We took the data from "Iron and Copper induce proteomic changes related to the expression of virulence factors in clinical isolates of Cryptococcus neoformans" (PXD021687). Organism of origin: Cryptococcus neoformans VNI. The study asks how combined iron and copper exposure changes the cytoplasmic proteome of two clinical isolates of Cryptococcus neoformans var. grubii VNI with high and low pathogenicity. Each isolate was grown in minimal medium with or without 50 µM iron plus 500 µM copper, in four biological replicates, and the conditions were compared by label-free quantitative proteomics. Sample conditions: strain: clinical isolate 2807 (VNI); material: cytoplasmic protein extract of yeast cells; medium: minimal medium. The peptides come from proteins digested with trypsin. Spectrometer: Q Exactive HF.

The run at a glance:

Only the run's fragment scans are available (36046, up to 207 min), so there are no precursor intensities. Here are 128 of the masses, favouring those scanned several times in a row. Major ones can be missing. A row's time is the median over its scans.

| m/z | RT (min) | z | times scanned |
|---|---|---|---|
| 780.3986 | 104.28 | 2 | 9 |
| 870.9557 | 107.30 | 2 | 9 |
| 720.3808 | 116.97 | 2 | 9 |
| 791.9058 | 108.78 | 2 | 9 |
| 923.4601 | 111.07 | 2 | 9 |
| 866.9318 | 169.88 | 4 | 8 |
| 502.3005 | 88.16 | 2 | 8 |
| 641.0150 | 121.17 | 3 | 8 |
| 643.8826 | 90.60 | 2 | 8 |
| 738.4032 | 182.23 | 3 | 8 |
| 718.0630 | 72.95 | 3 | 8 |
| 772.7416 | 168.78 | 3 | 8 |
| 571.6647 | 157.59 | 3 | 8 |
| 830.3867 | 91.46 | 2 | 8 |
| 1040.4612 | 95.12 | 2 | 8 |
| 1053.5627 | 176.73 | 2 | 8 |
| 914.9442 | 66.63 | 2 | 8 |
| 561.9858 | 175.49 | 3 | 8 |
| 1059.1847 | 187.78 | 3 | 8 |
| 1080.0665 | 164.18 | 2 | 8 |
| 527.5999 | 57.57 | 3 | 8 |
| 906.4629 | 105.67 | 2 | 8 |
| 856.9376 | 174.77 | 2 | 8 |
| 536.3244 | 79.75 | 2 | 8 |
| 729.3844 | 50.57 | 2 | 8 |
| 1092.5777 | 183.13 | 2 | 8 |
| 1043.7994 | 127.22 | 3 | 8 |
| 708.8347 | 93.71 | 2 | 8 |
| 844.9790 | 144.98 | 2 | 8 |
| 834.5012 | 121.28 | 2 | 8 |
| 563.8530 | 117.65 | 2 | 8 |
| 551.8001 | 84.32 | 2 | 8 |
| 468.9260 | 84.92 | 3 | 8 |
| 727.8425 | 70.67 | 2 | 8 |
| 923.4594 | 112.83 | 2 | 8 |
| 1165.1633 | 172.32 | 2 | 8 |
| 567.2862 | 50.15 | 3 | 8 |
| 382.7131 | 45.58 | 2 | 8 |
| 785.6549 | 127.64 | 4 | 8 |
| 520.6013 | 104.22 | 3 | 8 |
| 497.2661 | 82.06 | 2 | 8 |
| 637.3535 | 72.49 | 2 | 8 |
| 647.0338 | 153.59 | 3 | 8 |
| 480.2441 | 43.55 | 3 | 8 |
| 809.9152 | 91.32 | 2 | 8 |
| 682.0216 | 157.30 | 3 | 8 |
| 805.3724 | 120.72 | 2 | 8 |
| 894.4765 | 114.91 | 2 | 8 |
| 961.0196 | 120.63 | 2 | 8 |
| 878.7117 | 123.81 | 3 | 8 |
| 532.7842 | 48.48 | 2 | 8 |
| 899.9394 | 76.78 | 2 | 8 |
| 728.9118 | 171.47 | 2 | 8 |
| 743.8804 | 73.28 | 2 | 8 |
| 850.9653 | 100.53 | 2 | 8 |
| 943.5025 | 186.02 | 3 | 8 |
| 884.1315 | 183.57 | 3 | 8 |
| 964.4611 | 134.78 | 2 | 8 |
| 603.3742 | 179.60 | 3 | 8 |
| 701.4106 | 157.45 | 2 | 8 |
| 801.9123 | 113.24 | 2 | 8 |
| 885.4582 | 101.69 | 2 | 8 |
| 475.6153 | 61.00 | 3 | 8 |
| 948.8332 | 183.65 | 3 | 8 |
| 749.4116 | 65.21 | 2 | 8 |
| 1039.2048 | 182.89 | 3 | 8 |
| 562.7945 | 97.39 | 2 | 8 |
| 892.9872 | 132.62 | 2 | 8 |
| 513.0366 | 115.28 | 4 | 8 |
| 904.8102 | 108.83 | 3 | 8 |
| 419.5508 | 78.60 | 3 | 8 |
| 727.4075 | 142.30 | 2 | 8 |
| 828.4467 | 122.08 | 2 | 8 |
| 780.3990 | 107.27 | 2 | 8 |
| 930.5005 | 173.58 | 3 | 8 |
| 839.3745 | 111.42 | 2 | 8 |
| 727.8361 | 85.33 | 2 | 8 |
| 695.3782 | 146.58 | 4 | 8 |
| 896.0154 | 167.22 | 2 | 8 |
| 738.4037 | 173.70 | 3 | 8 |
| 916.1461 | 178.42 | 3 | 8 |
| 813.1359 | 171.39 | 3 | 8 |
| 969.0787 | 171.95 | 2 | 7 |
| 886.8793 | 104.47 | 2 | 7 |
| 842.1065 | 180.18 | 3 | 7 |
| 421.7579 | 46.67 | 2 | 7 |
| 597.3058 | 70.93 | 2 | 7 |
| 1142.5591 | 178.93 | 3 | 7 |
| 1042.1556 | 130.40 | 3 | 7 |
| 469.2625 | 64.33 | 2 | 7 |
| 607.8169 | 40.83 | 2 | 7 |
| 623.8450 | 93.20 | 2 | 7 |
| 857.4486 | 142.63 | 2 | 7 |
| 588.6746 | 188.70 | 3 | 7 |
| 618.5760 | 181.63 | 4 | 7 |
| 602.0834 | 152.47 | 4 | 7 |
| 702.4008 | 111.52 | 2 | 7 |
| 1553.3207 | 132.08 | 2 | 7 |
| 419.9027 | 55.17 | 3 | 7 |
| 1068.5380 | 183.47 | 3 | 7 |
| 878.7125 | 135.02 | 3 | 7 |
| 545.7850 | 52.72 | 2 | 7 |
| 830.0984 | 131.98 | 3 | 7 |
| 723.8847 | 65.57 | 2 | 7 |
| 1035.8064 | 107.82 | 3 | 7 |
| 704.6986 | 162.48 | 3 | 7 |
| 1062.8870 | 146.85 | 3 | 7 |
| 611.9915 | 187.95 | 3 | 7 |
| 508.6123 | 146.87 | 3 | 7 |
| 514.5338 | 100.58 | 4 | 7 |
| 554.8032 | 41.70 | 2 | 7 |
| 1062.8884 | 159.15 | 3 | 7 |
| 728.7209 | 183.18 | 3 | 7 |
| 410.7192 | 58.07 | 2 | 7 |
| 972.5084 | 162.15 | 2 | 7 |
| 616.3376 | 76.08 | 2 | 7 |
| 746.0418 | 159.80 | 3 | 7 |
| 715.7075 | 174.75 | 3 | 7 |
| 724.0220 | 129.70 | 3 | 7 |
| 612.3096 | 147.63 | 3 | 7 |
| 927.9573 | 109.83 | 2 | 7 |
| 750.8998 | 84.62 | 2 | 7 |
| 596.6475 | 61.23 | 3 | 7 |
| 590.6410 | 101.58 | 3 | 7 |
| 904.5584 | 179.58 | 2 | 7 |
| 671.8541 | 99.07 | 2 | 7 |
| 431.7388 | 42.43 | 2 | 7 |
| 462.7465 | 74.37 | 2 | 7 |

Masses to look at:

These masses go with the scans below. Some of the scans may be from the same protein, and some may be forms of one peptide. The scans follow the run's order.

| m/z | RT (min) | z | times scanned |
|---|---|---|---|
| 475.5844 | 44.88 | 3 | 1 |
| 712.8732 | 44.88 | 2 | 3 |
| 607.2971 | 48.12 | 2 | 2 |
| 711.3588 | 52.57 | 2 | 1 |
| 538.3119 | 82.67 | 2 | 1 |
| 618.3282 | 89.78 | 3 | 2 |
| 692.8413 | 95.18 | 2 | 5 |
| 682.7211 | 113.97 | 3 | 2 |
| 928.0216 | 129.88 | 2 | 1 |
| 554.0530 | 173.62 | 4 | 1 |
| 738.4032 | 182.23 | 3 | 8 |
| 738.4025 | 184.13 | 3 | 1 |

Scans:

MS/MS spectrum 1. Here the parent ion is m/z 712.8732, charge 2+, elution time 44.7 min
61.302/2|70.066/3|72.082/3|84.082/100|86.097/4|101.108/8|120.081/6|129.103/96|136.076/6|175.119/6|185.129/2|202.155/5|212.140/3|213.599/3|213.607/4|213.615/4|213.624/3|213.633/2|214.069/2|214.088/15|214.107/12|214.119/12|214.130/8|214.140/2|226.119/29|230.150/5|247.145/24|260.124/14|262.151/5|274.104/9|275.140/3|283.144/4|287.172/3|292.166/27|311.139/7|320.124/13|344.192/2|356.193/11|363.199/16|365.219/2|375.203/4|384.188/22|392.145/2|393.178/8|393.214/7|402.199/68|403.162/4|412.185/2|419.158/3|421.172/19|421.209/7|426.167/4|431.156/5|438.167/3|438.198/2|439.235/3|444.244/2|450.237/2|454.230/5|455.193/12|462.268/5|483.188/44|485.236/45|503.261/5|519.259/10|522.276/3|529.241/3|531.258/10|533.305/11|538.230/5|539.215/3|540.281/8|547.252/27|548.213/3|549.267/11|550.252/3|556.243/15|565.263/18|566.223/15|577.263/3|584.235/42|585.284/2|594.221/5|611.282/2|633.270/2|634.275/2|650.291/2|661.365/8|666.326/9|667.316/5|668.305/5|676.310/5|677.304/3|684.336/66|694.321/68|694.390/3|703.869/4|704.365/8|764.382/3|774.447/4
Explained peaks: 175.119 y1; 262.151 y2; 363.199 y3; 462.268 y4; 533.305 y5; 661.365 y6; 774.447 y7; 292.166 b2; 421.209 b3; 550.252 b4; 764.382 b6; 275.140 b2-NH3; 634.275 b5-NH3; 101.108 a1; 393.214 a3; 703.869 parent-H2O(2+); 704.365 parent-NH3(2+); 72.082 imm V; 84.082 imm K-NH3; 86.097 imm L/I; 136.076 imm Y
Peptide call: KYEETLQAVTSR, probability 0.90
Protein: aldehyde dehydrogenase (NAD(+)) (CNAG_00735, J9VME7)

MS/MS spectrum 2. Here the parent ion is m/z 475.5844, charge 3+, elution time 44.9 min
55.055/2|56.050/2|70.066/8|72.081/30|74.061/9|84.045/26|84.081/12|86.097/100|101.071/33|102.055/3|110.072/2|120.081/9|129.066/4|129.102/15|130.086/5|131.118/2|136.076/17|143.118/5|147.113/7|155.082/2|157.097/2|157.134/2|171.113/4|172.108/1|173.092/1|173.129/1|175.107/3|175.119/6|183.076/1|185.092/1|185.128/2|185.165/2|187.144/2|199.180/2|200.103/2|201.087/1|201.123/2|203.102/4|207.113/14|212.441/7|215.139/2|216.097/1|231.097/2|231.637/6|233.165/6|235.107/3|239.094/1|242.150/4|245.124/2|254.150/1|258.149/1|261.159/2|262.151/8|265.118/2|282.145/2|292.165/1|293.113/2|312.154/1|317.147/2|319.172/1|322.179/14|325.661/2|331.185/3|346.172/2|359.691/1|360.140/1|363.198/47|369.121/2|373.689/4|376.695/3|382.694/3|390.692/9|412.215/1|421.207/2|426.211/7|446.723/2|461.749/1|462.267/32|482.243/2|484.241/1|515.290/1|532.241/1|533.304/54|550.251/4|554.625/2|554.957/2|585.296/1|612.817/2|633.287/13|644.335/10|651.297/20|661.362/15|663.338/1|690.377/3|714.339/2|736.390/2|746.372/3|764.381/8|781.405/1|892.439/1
The same neutral mass as scan 1, in a different charge state and at about the same time. Shared peaks include that scan's b4, b6, y1, y2, y3, y4, y5 and y6.
Explained peaks: 175.119 y1; 262.151 y2; 363.198 y3; 462.267 y4; 231.637 y4(2+); 533.304 y5; 661.362 y6; 331.185 y6(2+); 292.165 b2; 421.207 b3; 550.251 b4; 651.297 b5; 764.381 b6; 382.694 b6(2+); 892.439 b7; 446.723 b7(2+); 482.243 b8(2+); 245.124 y2-NH3; 346.172 y3-NH3; 515.290 y5-H2O; 258.149 y5-H2O(2+); 644.335 y6-NH3; 322.179 y6-H2O(2+); 532.241 b4-H2O; 633.287 b5-H2O; 317.147 b5-H2O(2+); 746.372 b6-H2O; 373.689 b6-H2O(2+); 736.390 a6; 143.118 internal AV-CO; 171.113 internal AV; 172.108 internal QA-CO; 173.129 internal VT-CO; 187.144 internal TL-CO; 200.103 internal QA; 201.123 internal VT; 203.102 internal ET-CO; 215.139 internal TL; 231.097 internal ET; 242.150 internal LQ; 265.118 internal YE-CO; 293.113 internal YE; 360.140 internal EET; 72.081 imm V; 74.061 imm T; 84.045 imm E-H2O; 84.081 imm K-NH3; 86.097 imm L/I; 101.071 imm Q; 102.055 imm E; 136.076 imm Y
Peptide call: KYEETLQAVTSR, probability 0.99
Protein: aldehyde dehydrogenase (NAD(+)) (CNAG_00735, J9VME7)

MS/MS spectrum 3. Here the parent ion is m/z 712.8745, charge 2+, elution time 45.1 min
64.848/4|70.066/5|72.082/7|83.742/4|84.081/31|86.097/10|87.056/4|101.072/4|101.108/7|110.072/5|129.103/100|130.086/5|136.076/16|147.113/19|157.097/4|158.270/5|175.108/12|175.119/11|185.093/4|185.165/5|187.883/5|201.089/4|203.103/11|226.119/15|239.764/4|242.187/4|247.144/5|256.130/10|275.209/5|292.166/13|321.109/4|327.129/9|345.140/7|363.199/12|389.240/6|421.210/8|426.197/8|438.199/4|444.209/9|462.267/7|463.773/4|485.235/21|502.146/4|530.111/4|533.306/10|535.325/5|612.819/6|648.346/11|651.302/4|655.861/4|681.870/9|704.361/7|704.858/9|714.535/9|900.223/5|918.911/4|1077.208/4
Same precursor as scan 1 and at about the same time. Shared peaks include scan 1's b2, b3, y1, y3, y4 and y5.
Explained peaks: 175.119 y1; 363.199 y3; 462.267 y4; 533.306 y5; 292.166 b2; 421.210 b3; 651.302 b5; 101.108 a1; 704.361 parent-NH3(2+); 72.082 imm V; 84.081 imm K-NH3; 86.097 imm L/I; 101.072 imm Q; 136.076 imm Y; 704.858 parent-NH3(2+) 13C
Peptide call: KYEETLQAVTSR, probability 0.99
Protein: aldehyde dehydrogenase (NAD(+)) (CNAG_00735, J9VME7)

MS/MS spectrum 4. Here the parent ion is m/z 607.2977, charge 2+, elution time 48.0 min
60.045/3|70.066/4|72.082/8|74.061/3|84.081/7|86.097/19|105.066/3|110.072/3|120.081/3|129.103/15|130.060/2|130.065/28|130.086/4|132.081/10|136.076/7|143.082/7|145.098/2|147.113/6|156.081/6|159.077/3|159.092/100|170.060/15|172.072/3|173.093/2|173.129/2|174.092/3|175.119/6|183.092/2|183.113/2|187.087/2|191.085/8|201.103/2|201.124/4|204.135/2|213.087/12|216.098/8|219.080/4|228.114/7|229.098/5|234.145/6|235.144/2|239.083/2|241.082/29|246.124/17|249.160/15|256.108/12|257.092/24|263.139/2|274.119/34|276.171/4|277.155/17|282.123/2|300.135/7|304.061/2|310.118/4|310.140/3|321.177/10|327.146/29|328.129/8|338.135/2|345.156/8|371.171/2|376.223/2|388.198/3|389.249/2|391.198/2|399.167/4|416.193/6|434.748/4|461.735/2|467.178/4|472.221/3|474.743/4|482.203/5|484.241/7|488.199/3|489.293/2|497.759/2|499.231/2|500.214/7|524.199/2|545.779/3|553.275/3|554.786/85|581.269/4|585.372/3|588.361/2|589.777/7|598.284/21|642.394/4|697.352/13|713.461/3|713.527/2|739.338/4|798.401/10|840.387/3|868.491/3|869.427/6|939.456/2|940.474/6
Explained peaks: 147.113 y1; 234.145 y2; 321.177 y3; 484.241 y4; 598.284 y5; 697.352 y6; 798.401 y7; 940.474 y9; 274.119 b2; 345.156 b3; 416.193 b4; 129.103 y1-H2O; 130.086 y1-NH3; 461.735 y9-H2O(2+); 256.108 b2-H2O; 327.146 b3-H2O; 499.231 b5-H2O; 246.124 a2; 388.198 a4; 338.135 internal YSS; 60.045 imm S; 72.082 imm V; 74.061 imm T; 84.081 imm K-NH3; 136.076 imm Y; 159.092 imm W
Peptide call: WSAATVNYSSK, probability 0.99
Protein: aldehyde dehydrogenase (NAD(+)) (CNAG_00735, J9VME7)

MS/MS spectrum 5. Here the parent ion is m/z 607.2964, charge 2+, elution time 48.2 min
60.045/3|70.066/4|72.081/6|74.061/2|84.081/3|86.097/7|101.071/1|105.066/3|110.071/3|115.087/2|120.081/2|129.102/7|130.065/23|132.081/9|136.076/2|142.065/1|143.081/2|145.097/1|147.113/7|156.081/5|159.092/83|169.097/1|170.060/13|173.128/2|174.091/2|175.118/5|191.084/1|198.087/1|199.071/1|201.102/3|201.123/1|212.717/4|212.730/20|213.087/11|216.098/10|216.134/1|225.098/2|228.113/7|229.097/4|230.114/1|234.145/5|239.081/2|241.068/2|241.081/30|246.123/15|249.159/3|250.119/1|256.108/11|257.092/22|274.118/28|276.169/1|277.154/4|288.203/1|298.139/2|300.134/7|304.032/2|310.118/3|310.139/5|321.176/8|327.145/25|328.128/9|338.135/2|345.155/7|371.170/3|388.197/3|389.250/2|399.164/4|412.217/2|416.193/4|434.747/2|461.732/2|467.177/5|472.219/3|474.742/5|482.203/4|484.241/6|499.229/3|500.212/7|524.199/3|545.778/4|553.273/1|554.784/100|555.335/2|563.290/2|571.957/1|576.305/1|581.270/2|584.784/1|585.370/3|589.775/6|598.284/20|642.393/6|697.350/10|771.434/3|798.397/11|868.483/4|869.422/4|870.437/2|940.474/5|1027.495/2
The same precursor as scan 4 and at about the same time. Shared peaks include scan 4's y1, y2, y3, y4, y5, y6, y7 and y9.
Explained peaks: 147.113 y1; 234.145 y2; 321.176 y3; 484.241 y4; 598.284 y5; 697.350 y6; 798.397 y7; 940.474 y9; 1027.495 y10; 274.118 b2; 345.155 b3; 416.193 b4; 129.102 y1-H2O; 216.134 y2-H2O; 461.732 y9-H2O(2+); 256.108 b2-H2O; 327.145 b3-H2O; 499.229 b5-H2O; 246.123 a2; 388.197 a4; 230.114 internal SAA; 338.135 internal YSS; 60.045 imm S; 72.081 imm V; 74.061 imm T; 84.081 imm K-NH3; 136.076 imm Y; 159.092 imm W
Peptide call: WSAATVNYSSK, probability 0.99
Protein: aldehyde dehydrogenase (NAD(+)) (CNAG_00735, J9VME7)

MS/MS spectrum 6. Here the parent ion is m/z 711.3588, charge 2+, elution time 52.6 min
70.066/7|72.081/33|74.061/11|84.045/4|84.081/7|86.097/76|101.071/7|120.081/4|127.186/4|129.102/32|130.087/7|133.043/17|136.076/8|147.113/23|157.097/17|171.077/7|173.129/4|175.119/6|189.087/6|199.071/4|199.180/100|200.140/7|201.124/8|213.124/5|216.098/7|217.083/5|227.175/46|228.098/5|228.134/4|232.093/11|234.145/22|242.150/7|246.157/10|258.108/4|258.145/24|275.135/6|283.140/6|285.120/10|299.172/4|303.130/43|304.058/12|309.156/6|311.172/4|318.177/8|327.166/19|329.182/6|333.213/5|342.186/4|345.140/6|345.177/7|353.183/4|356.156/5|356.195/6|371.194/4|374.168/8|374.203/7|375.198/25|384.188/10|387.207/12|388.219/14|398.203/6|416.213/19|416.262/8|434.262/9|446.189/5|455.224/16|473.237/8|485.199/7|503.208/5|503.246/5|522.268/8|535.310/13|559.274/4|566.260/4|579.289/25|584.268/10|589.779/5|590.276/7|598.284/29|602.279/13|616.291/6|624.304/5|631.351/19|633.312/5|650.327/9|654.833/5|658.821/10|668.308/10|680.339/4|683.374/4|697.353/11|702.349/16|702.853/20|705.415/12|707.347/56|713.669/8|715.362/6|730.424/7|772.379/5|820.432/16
Explained peaks: 147.113 y1; 318.177 y3; 375.198 y4; 522.268 y5; 579.289 y6; 650.327 y7; 707.347 y8; 820.432 y9; 633.312 y14(2+); 157.097 b2; 258.145 b3; 345.177 b4; 473.237 b6; 602.279 b7; 715.362 b8; 772.379 b9; 130.087 y1-NH3; 624.304 y14-H2O(2+); 327.166 b4-H2O; 384.188 b5-H2O; 455.224 b6-H2O; 584.268 b7-H2O; 697.353 b8-H2O; 129.102 a2; 702.349 parent-H2O(2+); 171.077 internal TS-H2O; 189.087 internal TS; 216.098 internal SGA; 242.150 internal IGA; 258.108 internal GAE; 299.172 internal IGAG; 303.130 internal GTSG; 345.140 internal SGAE; 371.194 internal GAEI; 72.081 imm V; 74.061 imm T; 84.045 imm E-H2O; 84.081 imm K-NH3; 86.097 imm L/I; 120.081 imm F; 702.853 parent-H2O(2+) 13C
Peptide call: VGTSGAEIGAGFGGNK, probability 0.90
Protein: aldehyde dehydrogenase (NAD(+)) (CNAG_00735, J9VME7)

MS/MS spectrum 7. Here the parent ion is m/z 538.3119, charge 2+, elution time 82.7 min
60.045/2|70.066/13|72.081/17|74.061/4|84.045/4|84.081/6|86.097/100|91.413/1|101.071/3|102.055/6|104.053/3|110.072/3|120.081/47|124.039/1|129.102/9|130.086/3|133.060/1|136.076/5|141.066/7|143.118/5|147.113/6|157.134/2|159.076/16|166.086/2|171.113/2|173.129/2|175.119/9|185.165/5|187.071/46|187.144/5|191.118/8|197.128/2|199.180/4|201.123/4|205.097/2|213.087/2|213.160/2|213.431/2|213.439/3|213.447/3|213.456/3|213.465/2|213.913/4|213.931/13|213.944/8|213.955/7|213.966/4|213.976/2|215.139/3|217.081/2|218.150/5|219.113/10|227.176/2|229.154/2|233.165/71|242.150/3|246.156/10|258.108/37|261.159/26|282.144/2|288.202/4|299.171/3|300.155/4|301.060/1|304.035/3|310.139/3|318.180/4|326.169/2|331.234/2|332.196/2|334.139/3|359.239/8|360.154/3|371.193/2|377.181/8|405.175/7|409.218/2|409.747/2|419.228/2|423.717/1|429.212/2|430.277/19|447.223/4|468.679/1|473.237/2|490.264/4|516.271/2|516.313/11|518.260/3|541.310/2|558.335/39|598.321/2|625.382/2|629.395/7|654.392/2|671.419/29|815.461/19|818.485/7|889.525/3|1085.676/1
Explained peaks: 147.113 y1; 218.150 y2; 331.234 y3; 516.313 y5; 629.395 y6; 815.461 y8; 261.159 b2; 318.180 b3; 447.223 b4; 129.102 y1-H2O; 130.086 y1-NH3; 201.123 y2-NH3; 429.212 b4-H2O; 233.165 a2; 419.228 a4; 282.144 internal GEL-H2O; 299.171 internal LGQ; 300.155 internal GEL; 334.139 internal FGE; 84.045 imm E-H2O; 84.081 imm K-NH3; 86.097 imm L/I; 101.071 imm Q; 102.055 imm E; 120.081 imm F
Peptide call: LFGELGQIAK, probability 0.99
Protein: Acetyltransferase (CNAG_02988, J9VM79)
Another precursor seems to contribute: GEAFLQALAR, 2+, precursor 538.30. Ions: 175.119 y1; 187.071 b2; 246.156 y2; 258.108 b3; 359.239 y3; 405.175 b4; 430.277 y4; 518.260 b5; 558.335 y5; 671.419 y6; 818.485 y7; 889.525 y8

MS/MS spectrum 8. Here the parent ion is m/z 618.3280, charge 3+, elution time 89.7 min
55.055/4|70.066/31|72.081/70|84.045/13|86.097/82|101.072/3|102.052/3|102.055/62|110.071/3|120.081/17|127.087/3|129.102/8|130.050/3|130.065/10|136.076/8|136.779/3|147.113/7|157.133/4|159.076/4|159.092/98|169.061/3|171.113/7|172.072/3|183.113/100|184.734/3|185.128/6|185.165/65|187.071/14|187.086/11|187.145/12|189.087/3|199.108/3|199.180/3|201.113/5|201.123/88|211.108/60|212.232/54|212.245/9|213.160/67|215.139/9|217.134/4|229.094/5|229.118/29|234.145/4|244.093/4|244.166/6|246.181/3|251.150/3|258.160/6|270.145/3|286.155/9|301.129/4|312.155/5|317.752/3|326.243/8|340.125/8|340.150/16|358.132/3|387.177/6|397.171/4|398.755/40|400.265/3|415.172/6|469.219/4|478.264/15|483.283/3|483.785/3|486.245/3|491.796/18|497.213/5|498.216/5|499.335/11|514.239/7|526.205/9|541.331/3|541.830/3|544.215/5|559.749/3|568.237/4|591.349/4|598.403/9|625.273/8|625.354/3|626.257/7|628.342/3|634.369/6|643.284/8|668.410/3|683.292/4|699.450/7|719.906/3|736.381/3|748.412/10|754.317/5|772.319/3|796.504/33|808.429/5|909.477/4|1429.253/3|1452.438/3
Explained peaks: 147.113 y1; 244.166 y2; 400.265 y3; 499.335 y4; 598.403 y5; 699.450 y6; 796.504 y7; 398.755 y7(2+); 491.796 y8(2+); 541.331 y9(2+); 634.369 y10(2+); 719.906 y12(2+); 748.412 y13(2+); 229.118 b2; 772.319 b7; 129.102 y1-H2O; 483.283 y8-NH3(2+); 211.108 b2-H2O; 340.150 b3-H2O; 397.171 b4-H2O; 568.237 b6-H2O; 754.317 b7-H2O; 102.055 a1; 201.123 a2; 159.076 internal EG-CO; 169.061 internal EG-H2O; 171.113 internal PT-CO; 172.072 internal GN; 187.071 internal EG; 199.108 internal PT; 229.094 internal GGN; 244.093 internal EGG; 258.160 internal WV-CO; 286.155 internal WV; 301.129 internal NW; 415.172 internal GGNW; 70.066 imm P; 72.081 imm V; 84.045 imm E-H2O; 159.092 imm W; 483.785 y8-NH3(2+) 13C; 541.830 y9(2+) 13C
Peptide call: EVEGGNWVWPTVVRPK, probability 0.99
Protein: aldehyde dehydrogenase (NAD(+)) (CNAG_00735, J9VME7)

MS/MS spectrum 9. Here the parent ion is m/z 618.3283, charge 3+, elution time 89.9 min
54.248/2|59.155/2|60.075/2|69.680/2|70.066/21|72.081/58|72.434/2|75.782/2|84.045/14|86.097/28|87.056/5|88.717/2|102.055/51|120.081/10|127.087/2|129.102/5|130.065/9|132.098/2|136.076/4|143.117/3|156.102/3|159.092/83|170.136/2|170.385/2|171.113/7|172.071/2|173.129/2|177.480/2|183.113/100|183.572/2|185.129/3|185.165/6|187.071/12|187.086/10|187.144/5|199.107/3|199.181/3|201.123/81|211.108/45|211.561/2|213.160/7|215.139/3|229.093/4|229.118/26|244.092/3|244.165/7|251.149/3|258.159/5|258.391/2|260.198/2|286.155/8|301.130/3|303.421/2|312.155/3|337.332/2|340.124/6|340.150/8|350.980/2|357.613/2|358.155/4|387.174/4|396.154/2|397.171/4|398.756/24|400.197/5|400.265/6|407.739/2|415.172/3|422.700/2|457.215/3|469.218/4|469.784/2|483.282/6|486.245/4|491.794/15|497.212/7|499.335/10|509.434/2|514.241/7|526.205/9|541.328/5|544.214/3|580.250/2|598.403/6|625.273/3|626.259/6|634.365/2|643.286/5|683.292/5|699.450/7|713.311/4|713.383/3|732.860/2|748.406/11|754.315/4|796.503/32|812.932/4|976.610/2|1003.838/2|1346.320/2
The same precursor as scan 8 and at about the same time. Shared peaks include scan 8's y5, y6, y7, y7(2+), y8(2+), y9(2+), y10(2+) and y13(2+).
Explained peaks: 244.165 y2; 400.265 y3; 499.335 y4; 598.403 y5; 699.450 y6; 796.503 y7; 398.756 y7(2+); 491.794 y8(2+); 541.328 y9(2+); 634.365 y10(2+); 748.406 y13(2+); 812.932 y14(2+); 229.118 b2; 129.102 y1-H2O; 483.282 y8-NH3(2+); 211.108 b2-H2O; 340.150 b3-H2O; 397.171 b4-H2O; 754.315 b7-H2O; 102.055 a1; 201.123 a2; 171.113 internal PT-CO; 172.071 internal GN; 187.071 internal EG; 199.107 internal PT; 229.093 internal GGN; 244.092 internal EGG; 258.159 internal WV-CO; 286.155 internal WV; 301.130 internal NW; 400.197 internal NWV; 415.172 internal GGNW; 457.215 internal GNWV; 70.066 imm P; 72.081 imm V; 84.045 imm E-H2O; 87.056 imm N; 159.092 imm W
Peptide call: EVEGGNWVWPTVVRPK, probability 0.99
Protein: aldehyde dehydrogenase (NAD(+)) (CNAG_00735, J9VME7)

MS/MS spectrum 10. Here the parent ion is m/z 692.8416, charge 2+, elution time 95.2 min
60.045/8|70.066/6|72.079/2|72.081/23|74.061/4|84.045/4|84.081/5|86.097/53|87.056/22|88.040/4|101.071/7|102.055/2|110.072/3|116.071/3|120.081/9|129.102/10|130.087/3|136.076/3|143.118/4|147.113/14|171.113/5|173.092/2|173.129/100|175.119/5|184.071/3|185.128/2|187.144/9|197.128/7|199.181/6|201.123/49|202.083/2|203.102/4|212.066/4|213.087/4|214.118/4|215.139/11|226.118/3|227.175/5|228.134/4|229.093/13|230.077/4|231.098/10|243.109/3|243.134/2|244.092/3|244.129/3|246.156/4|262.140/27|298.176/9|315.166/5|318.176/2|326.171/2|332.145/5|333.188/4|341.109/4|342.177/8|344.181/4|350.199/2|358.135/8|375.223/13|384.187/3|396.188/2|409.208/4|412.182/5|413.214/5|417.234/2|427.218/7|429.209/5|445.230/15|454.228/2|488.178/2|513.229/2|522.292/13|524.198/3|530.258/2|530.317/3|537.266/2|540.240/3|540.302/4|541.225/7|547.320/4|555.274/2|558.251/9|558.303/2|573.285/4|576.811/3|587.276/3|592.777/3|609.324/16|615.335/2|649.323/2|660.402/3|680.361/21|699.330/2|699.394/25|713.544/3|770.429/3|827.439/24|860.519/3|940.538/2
Explained peaks: none made
Peptide call: no confident match

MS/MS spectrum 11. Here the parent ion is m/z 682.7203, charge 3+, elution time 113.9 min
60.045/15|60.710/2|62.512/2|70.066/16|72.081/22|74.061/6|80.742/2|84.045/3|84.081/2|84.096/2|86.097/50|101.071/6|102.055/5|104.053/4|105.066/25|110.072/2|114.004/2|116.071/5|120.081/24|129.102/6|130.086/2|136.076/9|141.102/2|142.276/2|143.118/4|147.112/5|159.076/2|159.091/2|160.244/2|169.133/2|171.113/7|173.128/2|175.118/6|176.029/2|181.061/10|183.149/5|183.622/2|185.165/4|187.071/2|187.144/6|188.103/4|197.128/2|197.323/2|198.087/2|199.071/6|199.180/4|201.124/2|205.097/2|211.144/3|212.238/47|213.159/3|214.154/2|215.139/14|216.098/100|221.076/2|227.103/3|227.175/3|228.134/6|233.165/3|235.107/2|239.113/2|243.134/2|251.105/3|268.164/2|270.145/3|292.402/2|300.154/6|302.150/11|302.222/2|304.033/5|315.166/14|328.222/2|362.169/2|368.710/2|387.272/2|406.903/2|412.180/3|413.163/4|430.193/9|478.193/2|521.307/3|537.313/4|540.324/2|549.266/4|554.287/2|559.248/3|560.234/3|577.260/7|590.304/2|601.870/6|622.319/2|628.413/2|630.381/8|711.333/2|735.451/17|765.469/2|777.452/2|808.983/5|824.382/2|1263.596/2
Explained peaks: 175.118 y1; 387.272 y3; 628.413 y5; 765.469 y6; 601.870 y11(2+); 630.381 y12(2+); 735.451 y14(2+); 808.983 y15(2+); 216.098 b2; 315.166 b3; 430.193 b4; 577.260 b5; 198.087 b2-H2O; 199.071 b2-NH3; 412.180 b4-H2O; 413.163 b4-NH3; 559.248 b5-H2O; 560.234 b5-NH3; 60.045 a1; 188.103 a2; 549.266 a5; 143.118 internal LG-CO; 171.113 internal LG; 183.149 internal PL-CO; 185.165 internal LV-CO; 199.180 internal IL-CO; 211.144 internal PL; 213.159 internal LV; 227.175 internal IL; 228.134 internal QV; 268.164 internal PLG; 362.169 internal VDF; 521.307 internal PLGPGV; 70.066 imm P; 72.081 imm V; 84.045 imm Q-NH3; 86.097 imm L/I; 101.071 imm Q; 110.072 imm H; 120.081 imm F
Peptide call: SQVDFPLGPGVALHQILVR, probability 0.99
Protein: phosphatidylinositol-3,4,5-trisphosphate 3-phosphatase (CNAG_04833, J9VSI2)

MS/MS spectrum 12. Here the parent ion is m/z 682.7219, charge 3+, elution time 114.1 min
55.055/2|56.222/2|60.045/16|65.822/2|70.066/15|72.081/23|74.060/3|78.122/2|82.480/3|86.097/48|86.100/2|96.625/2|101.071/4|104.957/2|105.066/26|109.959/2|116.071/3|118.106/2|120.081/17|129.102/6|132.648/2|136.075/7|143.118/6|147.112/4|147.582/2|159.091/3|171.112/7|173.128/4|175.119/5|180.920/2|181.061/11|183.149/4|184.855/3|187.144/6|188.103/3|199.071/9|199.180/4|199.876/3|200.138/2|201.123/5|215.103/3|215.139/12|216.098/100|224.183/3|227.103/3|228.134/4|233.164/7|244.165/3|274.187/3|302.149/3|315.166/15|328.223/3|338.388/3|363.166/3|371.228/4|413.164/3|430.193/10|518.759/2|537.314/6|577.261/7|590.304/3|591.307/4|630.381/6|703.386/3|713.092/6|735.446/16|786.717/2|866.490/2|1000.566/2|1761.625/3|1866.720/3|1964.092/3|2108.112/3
The same precursor as scan 11 and at about the same time. The peaks in common include that scan's b2, b3, b4, b5, y1, y12(2+) and y14(2+).
Explained peaks: 175.119 y1; 274.187 y2; 630.381 y12(2+); 735.446 y14(2+); 866.490 y16(2+); 216.098 b2; 315.166 b3; 430.193 b4; 577.261 b5; 199.071 b2-NH3; 413.164 b4-NH3; 60.045 a1; 188.103 a2; 143.118 internal LG-CO; 171.112 internal LG; 200.138 internal QV-CO; 215.103 internal VD; 228.134 internal QV; 70.066 imm P; 72.081 imm V; 86.097 imm L/I; 101.071 imm Q; 120.081 imm F
Peptide call: SQVDFPLGPGVALHQILVR, probability 0.90
Protein: phosphatidylinositol-3,4,5-trisphosphate 3-phosphatase (CNAG_04833, J9VSI2)

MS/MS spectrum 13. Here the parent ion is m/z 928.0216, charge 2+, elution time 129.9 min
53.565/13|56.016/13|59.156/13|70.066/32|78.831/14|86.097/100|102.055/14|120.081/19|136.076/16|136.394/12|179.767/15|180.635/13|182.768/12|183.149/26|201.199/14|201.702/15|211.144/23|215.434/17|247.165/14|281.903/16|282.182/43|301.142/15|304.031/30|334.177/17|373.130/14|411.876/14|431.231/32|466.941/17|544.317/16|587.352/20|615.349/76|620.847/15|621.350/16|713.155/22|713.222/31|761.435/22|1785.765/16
Explained peaks: 620.847 y11(2+); 761.435 y14(2+); 334.177 b3; 431.231 b4; 544.317 b5; 615.349 b6; 587.352 a6; 282.182 internal PIA; 70.066 imm P; 86.097 imm L/I; 136.076 imm Y; 621.350 y11(2+) 13C
Peptide call: YGLPIAPPLQDIISTTR, probability 0.90
Protein: SGNH hydrolase-type esterase domain-containing protein (CNAG_02581, J9VKZ0)

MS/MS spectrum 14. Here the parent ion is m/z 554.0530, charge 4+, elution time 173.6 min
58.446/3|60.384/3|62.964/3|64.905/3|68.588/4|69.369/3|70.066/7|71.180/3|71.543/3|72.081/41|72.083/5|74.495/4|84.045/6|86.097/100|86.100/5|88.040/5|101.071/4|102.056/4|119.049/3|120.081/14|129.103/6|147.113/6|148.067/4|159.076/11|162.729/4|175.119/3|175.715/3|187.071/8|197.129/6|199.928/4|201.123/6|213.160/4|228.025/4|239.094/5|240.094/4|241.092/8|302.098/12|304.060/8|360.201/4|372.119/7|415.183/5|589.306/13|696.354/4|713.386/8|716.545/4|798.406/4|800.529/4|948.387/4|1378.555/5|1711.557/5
Explained peaks: 175.119 y1; 360.201 y3; 589.306 y6; 187.071 b2; 302.098 b3; 415.183 b4; 696.354 b7; 88.040 a1; 159.076 a2; 213.160 internal VL; 70.066 imm P; 72.081 imm V; 84.045 imm Q-NH3; 86.097 imm L/I; 101.071 imm Q; 120.081 imm F
Peptide call: DADLPLALQSVLFAAVGTAGQR, probability 0.90
Protein: aldehyde dehydrogenase (NAD(+)) (CNAG_00735, J9VME7)

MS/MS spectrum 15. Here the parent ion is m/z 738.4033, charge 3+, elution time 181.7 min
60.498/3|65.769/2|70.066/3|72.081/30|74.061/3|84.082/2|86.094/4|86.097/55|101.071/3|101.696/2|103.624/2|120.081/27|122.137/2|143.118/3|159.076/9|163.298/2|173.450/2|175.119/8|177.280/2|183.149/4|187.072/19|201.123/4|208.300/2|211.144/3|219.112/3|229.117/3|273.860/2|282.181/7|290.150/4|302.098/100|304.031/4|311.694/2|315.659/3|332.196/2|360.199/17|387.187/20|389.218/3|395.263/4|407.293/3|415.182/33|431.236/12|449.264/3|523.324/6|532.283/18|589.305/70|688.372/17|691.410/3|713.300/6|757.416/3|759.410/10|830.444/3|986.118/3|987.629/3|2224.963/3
Same neutral mass as scan 14, in a different charge state, but 8 min later. Shared peaks include scan 14's b2, b3, b4, y1, y3 and y6.
Explained peaks: 175.119 y1; 360.199 y3; 431.236 y4; 532.283 y5; 589.305 y6; 688.372 y7; 759.410 y8; 830.444 y9; 187.072 b2; 302.098 b3; 415.182 b4; 159.076 a2; 387.187 a4; 183.149 internal LP-CO; 201.123 internal DL-CO; 211.144 internal LP; 219.112 internal FA; 229.117 internal DL; 282.181 internal PLA; 290.150 internal FAA; 332.196 internal LFA; 389.218 internal FAAV; 395.263 internal LPLA; 523.324 internal PLALQ; 70.066 imm P; 72.081 imm V; 74.061 imm T; 86.097 imm L/I; 101.071 imm Q; 120.081 imm F
Peptide call: DADLPLALQSVLFAAVGTAGQR, probability 0.99
Protein: aldehyde dehydrogenase (NAD(+)) (CNAG_00735, J9VME7)

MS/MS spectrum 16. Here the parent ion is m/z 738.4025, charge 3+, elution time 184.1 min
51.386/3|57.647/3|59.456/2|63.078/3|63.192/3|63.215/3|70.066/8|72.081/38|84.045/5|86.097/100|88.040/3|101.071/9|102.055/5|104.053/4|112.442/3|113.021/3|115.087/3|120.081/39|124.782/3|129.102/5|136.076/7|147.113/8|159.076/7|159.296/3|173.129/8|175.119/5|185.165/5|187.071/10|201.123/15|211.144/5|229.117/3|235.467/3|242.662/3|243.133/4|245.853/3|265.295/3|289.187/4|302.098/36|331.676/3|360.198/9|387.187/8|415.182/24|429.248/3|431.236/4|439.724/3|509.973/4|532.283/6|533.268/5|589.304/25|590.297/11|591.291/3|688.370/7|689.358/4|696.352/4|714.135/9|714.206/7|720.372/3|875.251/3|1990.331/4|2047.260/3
The same precursor as scan 15, but 2 min later. The peaks in common include that scan's b3, b4, y1, y3, y4, y5, y6 and y7.
Explained peaks: 175.119 y1; 360.198 y3; 431.236 y4; 532.283 y5; 589.304 y6; 688.370 y7; 187.071 b2; 302.098 b3; 415.182 b4; 696.352 b7; 88.040 a1; 159.076 a2; 387.187 a4; 201.123 internal DL-CO; 211.144 internal LP; 229.117 internal DL; 70.066 imm P; 72.081 imm V; 84.045 imm Q-NH3; 86.097 imm L/I; 101.071 imm Q; 120.081 imm F
Peptide call: DADLPLALQSVLFAAVGTAGQR, probability 0.90
Protein: aldehyde dehydrogenase (NAD(+)) (CNAG_00735, J9VME7)

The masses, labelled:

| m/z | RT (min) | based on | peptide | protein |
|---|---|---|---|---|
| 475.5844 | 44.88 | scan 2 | KYEETLQAVTSR | aldehyde dehydrogenase (NAD(+)) (J9VME7) |
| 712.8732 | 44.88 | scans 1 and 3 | KYEETLQAVTSR | aldehyde dehydrogenase (NAD(+)) (J9VME7) |
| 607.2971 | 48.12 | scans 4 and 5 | WSAATVNYSSK | aldehyde dehydrogenase (NAD(+)) (J9VME7) |
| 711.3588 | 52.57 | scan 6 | VGTSGAEIGAGFGGNK | aldehyde dehydrogenase (NAD(+)) (J9VME7) |
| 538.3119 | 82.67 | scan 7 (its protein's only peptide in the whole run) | LFGELGQIAK | Acetyltransferase (J9VM79) (rests on one peptide) |
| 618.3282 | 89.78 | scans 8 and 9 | EVEGGNWVWPTVVRPK | aldehyde dehydrogenase (NAD(+)) (J9VME7) |
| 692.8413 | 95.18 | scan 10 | unknown | - |
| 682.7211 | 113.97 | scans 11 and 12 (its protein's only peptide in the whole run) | SQVDFPLGPGVALHQILVR | phosphatidylinositol-3,4,5-trisphosphate 3-phosphatase (J9VSI2) (rests on one peptide) |
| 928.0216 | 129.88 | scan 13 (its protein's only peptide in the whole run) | YGLPIAPPLQDIISTTR | SGNH hydrolase-type esterase domain-containing protein (J9VKZ0) (rests on one peptide) |
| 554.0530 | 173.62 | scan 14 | DADLPLALQSVLFAAVGTAGQR | aldehyde dehydrogenase (NAD(+)) (J9VME7) |
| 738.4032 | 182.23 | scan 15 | DADLPLALQSVLFAAVGTAGQR | aldehyde dehydrogenase (NAD(+)) (J9VME7) |
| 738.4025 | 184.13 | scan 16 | DADLPLALQSVLFAAVGTAGQR | aldehyde dehydrogenase (NAD(+)) (J9VME7) |

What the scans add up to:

- Scans 1, 2, 3, 4, 5, 6, 8, 9, 14, 15 and 16: 5 peptides of aldehyde dehydrogenase (NAD(+)) (CNAG_00735, J9VME7). These scans cover residues 334-355, 412-423, 441-456, 523-538 and 557-567 of its 580 residues.